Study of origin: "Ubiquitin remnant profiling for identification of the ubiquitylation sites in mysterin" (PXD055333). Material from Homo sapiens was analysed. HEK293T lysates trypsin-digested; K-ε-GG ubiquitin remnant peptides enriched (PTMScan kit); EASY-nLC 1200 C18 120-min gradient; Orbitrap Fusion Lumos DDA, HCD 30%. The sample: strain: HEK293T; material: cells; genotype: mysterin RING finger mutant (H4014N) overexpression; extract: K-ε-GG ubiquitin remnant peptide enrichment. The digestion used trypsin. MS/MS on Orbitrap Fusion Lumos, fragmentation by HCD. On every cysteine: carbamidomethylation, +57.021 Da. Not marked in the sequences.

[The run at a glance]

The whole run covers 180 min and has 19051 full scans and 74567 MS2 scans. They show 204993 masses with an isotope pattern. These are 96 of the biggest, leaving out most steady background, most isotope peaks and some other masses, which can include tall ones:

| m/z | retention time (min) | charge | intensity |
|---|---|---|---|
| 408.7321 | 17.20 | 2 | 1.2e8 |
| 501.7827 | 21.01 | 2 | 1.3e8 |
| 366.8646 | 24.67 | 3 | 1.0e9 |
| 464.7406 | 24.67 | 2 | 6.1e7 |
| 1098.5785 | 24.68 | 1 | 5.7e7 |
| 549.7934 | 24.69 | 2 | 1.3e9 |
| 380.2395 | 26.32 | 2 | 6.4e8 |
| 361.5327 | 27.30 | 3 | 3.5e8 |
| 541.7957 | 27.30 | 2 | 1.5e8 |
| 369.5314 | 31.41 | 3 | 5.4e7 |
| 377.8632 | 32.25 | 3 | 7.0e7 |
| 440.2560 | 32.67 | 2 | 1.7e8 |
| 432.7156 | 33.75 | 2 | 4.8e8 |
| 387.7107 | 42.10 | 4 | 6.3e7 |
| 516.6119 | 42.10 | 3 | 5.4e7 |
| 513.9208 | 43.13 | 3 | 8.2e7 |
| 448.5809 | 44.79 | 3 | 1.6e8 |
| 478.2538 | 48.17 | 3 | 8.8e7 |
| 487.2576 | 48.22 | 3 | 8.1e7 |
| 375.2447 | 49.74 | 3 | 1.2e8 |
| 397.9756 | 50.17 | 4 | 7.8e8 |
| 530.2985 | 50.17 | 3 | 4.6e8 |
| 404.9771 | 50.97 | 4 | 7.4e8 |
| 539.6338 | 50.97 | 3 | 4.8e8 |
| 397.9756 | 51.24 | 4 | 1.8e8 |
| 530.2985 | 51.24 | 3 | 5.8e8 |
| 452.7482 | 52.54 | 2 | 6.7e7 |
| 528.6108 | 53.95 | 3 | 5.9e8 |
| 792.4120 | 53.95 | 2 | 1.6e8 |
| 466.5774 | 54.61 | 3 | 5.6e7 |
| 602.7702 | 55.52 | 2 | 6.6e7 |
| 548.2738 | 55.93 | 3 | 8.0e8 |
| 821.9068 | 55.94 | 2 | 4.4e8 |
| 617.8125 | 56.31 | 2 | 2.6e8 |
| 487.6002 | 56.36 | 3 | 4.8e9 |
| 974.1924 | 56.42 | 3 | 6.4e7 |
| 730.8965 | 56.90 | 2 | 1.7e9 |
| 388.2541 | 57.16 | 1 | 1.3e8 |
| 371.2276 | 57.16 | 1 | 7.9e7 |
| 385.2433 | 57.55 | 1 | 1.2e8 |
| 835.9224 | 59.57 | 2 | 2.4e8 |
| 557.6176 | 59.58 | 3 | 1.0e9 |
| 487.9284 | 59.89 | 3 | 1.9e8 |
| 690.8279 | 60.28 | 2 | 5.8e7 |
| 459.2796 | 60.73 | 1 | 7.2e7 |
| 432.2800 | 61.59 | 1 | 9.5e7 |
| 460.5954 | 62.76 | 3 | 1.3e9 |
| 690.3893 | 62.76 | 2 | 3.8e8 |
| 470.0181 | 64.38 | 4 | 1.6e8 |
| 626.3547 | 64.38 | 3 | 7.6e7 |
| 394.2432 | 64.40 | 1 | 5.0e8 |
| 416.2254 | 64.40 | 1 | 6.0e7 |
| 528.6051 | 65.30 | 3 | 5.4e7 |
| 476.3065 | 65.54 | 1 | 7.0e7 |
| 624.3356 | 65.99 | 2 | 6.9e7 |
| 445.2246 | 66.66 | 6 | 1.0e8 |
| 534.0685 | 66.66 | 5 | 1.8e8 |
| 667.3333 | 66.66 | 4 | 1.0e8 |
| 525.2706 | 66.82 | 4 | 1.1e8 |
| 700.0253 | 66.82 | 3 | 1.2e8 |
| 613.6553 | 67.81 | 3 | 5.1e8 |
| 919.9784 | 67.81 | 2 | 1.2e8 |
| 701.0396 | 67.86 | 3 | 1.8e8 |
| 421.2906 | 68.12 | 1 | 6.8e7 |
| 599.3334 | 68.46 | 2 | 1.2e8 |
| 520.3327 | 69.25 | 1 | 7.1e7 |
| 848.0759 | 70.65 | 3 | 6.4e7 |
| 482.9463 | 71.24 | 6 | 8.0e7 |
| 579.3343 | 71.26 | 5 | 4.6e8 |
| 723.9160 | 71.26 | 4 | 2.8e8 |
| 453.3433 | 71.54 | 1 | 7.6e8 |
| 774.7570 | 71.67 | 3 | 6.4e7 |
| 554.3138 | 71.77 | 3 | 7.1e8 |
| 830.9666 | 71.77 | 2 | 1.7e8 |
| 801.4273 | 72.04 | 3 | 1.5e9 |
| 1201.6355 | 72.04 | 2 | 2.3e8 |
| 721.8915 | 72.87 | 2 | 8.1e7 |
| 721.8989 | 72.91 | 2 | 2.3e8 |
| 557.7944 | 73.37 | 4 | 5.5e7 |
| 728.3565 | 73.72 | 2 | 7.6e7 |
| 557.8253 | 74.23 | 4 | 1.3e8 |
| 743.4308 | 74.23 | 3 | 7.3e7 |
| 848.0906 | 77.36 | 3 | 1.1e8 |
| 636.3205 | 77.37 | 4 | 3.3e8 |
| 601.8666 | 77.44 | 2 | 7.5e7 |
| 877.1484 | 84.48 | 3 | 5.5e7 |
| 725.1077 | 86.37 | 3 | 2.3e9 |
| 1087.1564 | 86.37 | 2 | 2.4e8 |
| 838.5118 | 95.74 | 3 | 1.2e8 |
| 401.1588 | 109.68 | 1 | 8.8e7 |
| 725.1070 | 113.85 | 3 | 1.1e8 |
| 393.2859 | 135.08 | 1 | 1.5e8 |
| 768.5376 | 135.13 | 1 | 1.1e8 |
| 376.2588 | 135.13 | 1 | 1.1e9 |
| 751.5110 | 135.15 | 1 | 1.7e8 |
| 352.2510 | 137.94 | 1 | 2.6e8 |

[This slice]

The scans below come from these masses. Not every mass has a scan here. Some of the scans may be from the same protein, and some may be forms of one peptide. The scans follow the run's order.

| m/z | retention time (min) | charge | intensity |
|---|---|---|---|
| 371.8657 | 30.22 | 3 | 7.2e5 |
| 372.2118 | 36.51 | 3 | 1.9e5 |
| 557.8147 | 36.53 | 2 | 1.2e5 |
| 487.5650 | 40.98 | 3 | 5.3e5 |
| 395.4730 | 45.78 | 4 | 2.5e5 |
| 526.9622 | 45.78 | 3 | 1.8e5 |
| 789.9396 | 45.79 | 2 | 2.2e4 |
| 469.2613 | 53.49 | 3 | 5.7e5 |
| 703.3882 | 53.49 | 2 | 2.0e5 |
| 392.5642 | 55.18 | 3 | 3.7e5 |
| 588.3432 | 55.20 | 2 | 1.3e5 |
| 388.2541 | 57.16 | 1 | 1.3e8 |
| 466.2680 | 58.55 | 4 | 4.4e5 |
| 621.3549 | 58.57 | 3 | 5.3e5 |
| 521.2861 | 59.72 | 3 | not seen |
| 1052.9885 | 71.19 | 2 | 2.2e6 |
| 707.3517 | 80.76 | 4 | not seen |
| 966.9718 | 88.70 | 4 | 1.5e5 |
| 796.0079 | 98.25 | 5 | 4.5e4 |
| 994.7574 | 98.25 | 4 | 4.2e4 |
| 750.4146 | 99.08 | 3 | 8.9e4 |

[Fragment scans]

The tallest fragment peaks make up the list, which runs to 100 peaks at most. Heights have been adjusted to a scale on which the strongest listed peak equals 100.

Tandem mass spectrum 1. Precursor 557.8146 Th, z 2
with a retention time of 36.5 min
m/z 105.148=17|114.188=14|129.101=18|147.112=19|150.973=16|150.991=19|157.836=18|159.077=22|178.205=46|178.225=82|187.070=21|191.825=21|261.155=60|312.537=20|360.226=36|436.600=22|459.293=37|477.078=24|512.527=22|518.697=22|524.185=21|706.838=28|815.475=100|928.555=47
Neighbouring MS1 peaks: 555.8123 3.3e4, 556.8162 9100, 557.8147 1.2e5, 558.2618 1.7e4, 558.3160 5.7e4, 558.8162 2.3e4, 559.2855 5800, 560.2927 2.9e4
Ranking:
1) GEINK(gg)VVNK | 99%
From: RuvB-like 1 (RUVBL1, Q9Y265)
Assignments:
129.101 → y_1-18
147.112 → y_1
159.077 → a_2
187.070 → b_2
261.155 → y_2
360.226 → y_3
459.293 → y_4
815.475 → y_6
928.555 → y_7

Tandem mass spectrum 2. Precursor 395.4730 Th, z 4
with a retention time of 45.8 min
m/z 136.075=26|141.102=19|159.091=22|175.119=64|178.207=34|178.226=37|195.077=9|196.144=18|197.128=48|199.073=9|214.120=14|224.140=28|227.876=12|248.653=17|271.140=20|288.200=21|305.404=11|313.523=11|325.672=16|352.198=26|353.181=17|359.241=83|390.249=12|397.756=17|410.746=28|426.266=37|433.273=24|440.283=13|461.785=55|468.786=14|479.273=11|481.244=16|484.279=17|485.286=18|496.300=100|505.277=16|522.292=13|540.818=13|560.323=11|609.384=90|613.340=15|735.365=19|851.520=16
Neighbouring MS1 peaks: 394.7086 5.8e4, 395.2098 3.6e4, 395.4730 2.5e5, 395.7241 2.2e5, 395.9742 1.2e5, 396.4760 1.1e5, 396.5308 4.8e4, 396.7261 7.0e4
Ranking:
1) QLQESAAK(gg)LHALR | 99%
From: HAUS augmin-like complex subunit 7 (HAUS7, Q99871)
Assignments:
175.119 → y_1
224.140 → b_2-18
248.653 → y_4^2
288.200 → y_2
352.198 → b_3-18
353.181 → b_3-17
359.241 → y_3
426.266 → y_6^2
461.785 → y_7^2
479.273 → y_4-17
481.244 → b_4-18
484.279 → y_12^3
496.300 → y_4
540.818 → y_9^2
609.384 → y_5
851.520 → y_6

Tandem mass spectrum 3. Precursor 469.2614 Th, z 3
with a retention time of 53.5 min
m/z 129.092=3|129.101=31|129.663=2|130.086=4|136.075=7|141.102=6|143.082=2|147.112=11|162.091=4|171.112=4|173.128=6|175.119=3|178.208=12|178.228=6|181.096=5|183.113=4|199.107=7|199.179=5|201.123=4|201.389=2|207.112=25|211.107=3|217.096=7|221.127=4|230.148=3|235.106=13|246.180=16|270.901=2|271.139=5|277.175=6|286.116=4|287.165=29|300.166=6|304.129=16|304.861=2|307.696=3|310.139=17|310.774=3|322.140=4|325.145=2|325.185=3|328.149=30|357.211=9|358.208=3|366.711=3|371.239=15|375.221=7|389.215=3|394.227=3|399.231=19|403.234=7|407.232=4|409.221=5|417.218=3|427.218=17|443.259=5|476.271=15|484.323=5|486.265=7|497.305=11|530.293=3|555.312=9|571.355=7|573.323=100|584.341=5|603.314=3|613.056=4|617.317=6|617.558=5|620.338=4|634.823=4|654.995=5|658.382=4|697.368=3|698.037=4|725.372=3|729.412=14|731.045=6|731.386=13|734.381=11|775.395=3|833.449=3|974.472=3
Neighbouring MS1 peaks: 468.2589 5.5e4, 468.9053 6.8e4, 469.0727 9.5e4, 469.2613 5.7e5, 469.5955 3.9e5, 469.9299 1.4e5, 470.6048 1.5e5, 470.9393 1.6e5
Ranking:
1) FSSLK(gg)GVPTEVK | 99%
From: HAUS augmin-like complex subunit 7 (HAUS7, Q99871)
Assignments:
129.101 → y_1-18
130.086 → y_1-17
147.112 → y_1
171.112 → internal PT-28
173.128 → internal SL-28
181.096 → internal PT-18
183.113 → internal SL-18
199.107 → internal PT
201.123 → internal SL
207.112 → a_2
217.096 → b_2-18
235.106 → b_2
246.180 → y_2
287.165 → y_5^2
300.166 → internal K(gg)G
304.129 → b_3-18
310.139 → internal PTE-18
322.140 → b_3
328.149 → internal PTE
357.211 → y_3-18
375.221 → y_3
399.231 → internal K(gg)GV
427.218 → internal VPTE
443.259 → internal SLK(gg)
476.271 → y_4
530.293 → internal SSLK(gg)
555.312 → y_5-18
573.323 → y_5
729.412 → y_7
734.381 → b_6
833.449 → b_7

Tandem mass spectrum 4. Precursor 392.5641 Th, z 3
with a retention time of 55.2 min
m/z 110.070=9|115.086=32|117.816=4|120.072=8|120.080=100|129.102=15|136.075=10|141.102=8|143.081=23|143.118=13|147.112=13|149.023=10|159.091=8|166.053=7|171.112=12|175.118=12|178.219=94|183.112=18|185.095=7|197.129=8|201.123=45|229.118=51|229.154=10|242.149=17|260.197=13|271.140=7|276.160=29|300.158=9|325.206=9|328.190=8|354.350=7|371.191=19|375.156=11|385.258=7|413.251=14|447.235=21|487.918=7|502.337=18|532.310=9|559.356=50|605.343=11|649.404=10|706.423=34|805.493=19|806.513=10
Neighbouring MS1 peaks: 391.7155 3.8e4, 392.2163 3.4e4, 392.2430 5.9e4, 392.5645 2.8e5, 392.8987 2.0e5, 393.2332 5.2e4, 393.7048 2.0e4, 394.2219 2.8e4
Ranking:
1) AAVEVFGK(gg)LK | 99%
From: HAUS augmin-like complex subunit 7 (HAUS7, Q99871)
Assignments:
115.086 → a_2
120.080 → immonium F
129.102 → y_1-18
143.081 → b_2
147.112 → y_1
242.149 → b_3
260.197 → y_2
371.191 → b_4
413.251 → internal GK(gg)L
447.235 → internal FGK(gg)
502.337 → y_3
559.356 → y_4
706.423 → y_5
805.493 → y_6

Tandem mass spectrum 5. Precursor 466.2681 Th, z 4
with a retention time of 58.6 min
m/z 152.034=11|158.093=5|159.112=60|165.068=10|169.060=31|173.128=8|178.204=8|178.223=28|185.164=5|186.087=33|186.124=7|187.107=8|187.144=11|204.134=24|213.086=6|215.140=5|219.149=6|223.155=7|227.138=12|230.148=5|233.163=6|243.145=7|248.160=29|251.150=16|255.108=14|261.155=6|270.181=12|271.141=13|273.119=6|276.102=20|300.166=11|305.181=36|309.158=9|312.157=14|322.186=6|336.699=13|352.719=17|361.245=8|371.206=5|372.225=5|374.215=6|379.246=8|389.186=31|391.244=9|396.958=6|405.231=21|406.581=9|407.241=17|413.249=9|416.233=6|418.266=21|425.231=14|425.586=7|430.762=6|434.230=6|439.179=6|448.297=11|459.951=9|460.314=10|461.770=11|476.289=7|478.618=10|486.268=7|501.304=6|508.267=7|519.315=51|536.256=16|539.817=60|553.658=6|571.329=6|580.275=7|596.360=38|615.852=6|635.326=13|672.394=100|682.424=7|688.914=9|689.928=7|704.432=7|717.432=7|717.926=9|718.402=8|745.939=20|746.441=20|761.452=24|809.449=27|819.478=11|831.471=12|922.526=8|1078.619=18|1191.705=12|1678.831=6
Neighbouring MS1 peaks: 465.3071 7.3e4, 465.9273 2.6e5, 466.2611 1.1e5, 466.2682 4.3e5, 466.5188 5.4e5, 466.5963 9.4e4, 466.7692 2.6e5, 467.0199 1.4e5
Ranking:
1) GQSVGK(gg)LGVLHPDVITK | 99%
From: Phenylalanine--tRNA ligase beta subunit (FARSB, Q9NSD9)
Assignments:
158.093 → a_2
169.060 → b_2-17
186.087 → b_2
230.148 → y_2-18
248.160 → y_2
255.108 → b_3-18
270.181 → internal LGV
273.119 → b_3
312.157 → internal PDV
336.699 → y_6^2
361.245 → y_3
405.231 → y_7^2
407.241 → internal GVLH
413.249 → internal GK(gg)L
460.314 → y_4
461.770 → y_8^2
478.618 → y_12^3
486.268 → internal SVGK(gg)
539.817 → y_10^2
596.360 → y_11^2
672.394 → y_6
717.432 → y_12^2
745.939 → y_13^2
746.441 → y_13^2 M+1
809.449 → y_7
922.526 → y_8
1078.619 → y_10
1191.705 → y_11

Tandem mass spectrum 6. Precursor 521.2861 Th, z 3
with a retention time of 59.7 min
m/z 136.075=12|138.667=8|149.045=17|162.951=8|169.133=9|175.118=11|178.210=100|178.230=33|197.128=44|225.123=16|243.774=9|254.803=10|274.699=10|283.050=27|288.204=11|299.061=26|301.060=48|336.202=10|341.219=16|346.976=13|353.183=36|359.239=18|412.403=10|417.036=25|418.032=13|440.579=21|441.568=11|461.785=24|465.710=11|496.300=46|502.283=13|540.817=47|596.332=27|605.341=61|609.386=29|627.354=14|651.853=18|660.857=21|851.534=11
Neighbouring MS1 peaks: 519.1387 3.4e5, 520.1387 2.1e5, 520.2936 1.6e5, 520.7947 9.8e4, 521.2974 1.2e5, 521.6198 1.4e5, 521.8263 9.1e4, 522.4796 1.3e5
Against scan 2, this peptide measures about 17.03 Da lighter. Shared peaks include that scan's y_1, y_2, y_3, y_4, y_5, y_6, y_7^2 and y_9^2.
Ranking:
1) (pyro)-QLQESAAK(gg)LHALR | 99%
From: HAUS augmin-like complex subunit 7 (HAUS7, Q99871)
Assignments:
175.118 → y_1
197.128 → a_2
225.123 → b_2
288.204 → y_2
353.183 → b_3
359.239 → y_3
461.785 → y_7^2
496.300 → y_4
540.817 → y_9^2
596.332 → y_10-18^2
605.341 → y_10^2
609.386 → y_5
660.857 → y_11-17^2
851.534 → y_6

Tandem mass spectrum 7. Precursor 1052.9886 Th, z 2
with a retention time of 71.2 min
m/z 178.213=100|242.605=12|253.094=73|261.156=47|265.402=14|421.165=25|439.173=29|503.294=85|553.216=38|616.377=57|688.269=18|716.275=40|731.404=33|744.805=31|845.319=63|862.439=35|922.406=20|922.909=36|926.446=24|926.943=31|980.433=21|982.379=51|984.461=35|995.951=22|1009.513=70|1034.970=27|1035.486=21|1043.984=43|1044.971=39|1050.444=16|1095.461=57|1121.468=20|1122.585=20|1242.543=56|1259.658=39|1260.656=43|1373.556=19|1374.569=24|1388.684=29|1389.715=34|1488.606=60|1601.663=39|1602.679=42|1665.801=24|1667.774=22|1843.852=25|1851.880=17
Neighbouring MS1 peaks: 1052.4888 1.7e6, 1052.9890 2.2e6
Ranking: none found

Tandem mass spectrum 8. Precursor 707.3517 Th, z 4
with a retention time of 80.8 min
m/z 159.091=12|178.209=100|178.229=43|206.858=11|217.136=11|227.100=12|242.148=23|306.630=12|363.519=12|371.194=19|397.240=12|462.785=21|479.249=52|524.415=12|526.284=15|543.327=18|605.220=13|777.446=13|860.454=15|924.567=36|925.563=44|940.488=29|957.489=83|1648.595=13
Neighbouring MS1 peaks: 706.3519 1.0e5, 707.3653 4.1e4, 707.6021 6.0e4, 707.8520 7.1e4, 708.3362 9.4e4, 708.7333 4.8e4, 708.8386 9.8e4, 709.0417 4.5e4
Ranking:
1) IQEMTK(gg)LGHELMLCAPDDQELLK | 60%
From: HAUS augmin-like complex subunit 7 (HAUS7, Q99871), if the peptide is right
Assignments:
242.148 → b_2
371.194 → b_3
479.249 → y_8^2
940.488 → b_7-18
957.489 → y_8

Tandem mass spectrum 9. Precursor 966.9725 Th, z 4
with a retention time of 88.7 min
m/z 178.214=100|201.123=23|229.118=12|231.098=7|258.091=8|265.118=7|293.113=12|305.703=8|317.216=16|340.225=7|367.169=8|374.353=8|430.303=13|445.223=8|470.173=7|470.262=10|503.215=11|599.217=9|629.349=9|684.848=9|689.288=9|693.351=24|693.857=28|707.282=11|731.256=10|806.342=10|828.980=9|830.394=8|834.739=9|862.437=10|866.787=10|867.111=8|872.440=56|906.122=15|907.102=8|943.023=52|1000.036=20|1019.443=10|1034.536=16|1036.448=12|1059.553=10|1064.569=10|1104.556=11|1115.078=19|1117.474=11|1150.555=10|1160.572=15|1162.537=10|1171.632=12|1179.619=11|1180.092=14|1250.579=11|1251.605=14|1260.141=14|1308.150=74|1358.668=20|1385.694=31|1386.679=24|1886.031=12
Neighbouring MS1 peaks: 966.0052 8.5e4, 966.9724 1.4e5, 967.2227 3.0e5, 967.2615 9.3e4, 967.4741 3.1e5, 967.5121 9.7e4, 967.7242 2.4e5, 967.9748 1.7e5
Ranking:
1) EVYEGEVTELTPCETENPMGGYGK(gg)TISHVIIGLK | 90%
From: RuvB-like 1 (RUVBL1, Q9Y265)
Assignments:
201.123 → a_2
229.118 → b_2
231.098 → internal TE
258.091 → internal PC
265.118 → internal YE-28
293.113 → internal YE
317.216 → y_3
430.303 → y_4
503.215 → b_4-18
689.288 → b_6-18
707.282 → b_6
806.342 → b_7
828.980 → y_15^2
872.440 → y_23^3
906.122 → y_24^3
943.023 → y_17^2
1000.036 → y_18^2
1036.448 → b_9
1064.569 → y_19^2
1115.078 → y_20^2
1179.619 → y_21^2
1250.579 → b_11
1308.150 → y_23^2
1358.668 → y_24^2

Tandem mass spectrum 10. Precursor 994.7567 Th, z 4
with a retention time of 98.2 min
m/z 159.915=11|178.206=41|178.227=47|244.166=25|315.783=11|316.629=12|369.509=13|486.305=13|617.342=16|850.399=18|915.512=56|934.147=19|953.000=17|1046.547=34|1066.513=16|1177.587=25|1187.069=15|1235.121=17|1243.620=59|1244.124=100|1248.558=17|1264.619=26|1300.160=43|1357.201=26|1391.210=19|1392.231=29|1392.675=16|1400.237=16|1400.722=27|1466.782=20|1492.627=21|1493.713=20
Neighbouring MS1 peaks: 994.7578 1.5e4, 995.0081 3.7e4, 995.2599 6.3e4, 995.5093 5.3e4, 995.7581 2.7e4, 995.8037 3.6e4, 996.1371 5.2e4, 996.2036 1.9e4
Ranking:
1) EIIQDVTLHDLDVANARPQGGQDILSMMGQLMK(gg)PK | 90%
From: RuvB-like 1 (RUVBL1, Q9Y265)
Assignments:
244.166 → y_2
486.305 → y_3
617.342 → y_4
915.512 → y_7
1046.547 → y_8
1177.587 → y_9
1235.121 → b_23-17^2
1243.620 → b_23^2
1244.124 → b_23^2 M+1
1264.619 → y_10
1300.160 → b_24^2
1391.210 → b_26-18^2
1400.237 → b_26^2

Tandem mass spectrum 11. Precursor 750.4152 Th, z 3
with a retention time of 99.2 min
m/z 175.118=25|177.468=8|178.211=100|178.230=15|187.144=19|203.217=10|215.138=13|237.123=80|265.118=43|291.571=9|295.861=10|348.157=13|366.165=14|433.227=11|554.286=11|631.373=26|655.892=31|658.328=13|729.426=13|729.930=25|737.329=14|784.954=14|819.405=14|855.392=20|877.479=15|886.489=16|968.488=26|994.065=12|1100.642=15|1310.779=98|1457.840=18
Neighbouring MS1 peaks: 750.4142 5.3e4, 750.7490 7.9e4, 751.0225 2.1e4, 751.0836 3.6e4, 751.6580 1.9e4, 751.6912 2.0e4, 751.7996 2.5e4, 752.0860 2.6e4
Ranking:
1) TYTIANQFPLNK(gg)LTELLR | 90%
From: Phenylalanine--tRNA ligase beta subunit (FARSB, Q9NSD9)
Assignments:
175.118 → y_1
187.144 → internal TI-28
215.138 → internal TI
237.123 → a_2
265.118 → b_2
348.157 → b_3-18
366.165 → b_3
631.373 → y_5
655.892 → y_10^2
729.426 → y_11^2
784.954 → y_12-17^2
877.479 → y_14-17^2
1100.642 → y_8
1310.779 → y_10
1457.840 → y_11

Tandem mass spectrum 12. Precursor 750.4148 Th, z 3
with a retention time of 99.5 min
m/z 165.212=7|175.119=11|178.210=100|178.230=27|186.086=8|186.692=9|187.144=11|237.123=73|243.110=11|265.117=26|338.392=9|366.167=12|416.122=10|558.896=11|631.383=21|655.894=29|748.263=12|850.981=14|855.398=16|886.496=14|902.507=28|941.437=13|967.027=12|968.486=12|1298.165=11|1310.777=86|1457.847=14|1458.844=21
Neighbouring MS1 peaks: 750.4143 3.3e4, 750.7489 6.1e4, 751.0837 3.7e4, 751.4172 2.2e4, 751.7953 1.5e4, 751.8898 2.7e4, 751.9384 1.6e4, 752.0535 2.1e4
Same precursor as scan 11 and at about the same time. Recurring here: that scan's b_2, b_3, y_1, y_5, y_10, y_10^2 and y_11.
Ranking:
1) TYTIANQFPLNK(gg)LTELLR | 90%
From: Phenylalanine--tRNA ligase beta subunit (FARSB, Q9NSD9)
Assignments:
175.119 → y_1
186.086 → internal AN
237.123 → a_2
243.110 → internal NQ
265.117 → b_2
366.167 → b_3
631.383 → y_5
655.894 → y_10^2
1310.777 → y_10
1457.847 → y_11
1458.844 → y_11 M+1

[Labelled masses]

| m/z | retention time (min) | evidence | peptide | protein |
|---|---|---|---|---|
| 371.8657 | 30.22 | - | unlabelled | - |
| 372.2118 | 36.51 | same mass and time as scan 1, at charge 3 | GEINK(gg)VVNK | RUVBL1 |
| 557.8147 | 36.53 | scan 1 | GEINK(gg)VVNK | RUVBL1 |
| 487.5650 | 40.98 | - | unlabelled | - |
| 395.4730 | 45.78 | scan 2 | QLQESAAK(gg)LHALR | HAUS7 |
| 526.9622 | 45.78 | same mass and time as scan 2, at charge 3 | QLQESAAK(gg)LHALR | HAUS7 |
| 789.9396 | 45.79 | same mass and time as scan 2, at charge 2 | QLQESAAK(gg)LHALR | HAUS7 |
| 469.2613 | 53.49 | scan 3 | FSSLK(gg)GVPTEVK | HAUS7 |
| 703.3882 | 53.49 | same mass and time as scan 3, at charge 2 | FSSLK(gg)GVPTEVK | HAUS7 |
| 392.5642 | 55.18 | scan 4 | AAVEVFGK(gg)LK | HAUS7 |
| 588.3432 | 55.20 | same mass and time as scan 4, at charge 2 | AAVEVFGK(gg)LK | HAUS7 |
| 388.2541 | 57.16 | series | probably a PEG-type polymer or detergent, one of a series with steps of C2H4O | - |
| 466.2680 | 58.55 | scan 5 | GQSVGK(gg)LGVLHPDVITK | FARSB |
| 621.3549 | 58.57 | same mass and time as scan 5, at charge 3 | GQSVGK(gg)LGVLHPDVITK | FARSB |
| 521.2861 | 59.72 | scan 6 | (pyro)-QLQESAAK(gg)LHALR | HAUS7 |
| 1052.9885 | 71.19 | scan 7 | unlabelled | - |
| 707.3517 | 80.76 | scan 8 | IQEMTK(gg)LGHELMLCAPDDQELLK (uncertain) | HAUS7, if the peptide is right |
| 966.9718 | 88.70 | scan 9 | EVYEGEVTELTPCETENPMGGYGK(gg)TISHVIIGLK | RUVBL1 |
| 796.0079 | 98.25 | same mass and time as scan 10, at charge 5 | EIIQDVTLHDLDVANARPQGGQDILSMMGQLMK(gg)PK | RUVBL1 |
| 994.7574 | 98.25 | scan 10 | EIIQDVTLHDLDVANARPQGGQDILSMMGQLMK(gg)PK | RUVBL1 |
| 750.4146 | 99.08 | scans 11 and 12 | TYTIANQFPLNK(gg)LTELLR | FARSB |

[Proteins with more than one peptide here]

- Scans 1, 9 and 10: 3 peptides of RuvB-like 1 (RUVBL1, Q9Y265). These scans cover residues 129-162, 233-267 and 277-285 of its 456 residues.
- Scans 2, 3, 4 and 6: 3 peptides of HAUS augmin-like complex subunit 7 (HAUS7, Q99871). These scans cover residues 27-36, 84-95 and 221-233 of its 358 residues. Scan 8 may belong here too.
- Scans 5, 11 and 12: 2 peptides of Phenylalanine--tRNA ligase beta subunit (FARSB, Q9NSD9). These scans cover residues 384-401 and 555-571 of its 589 residues.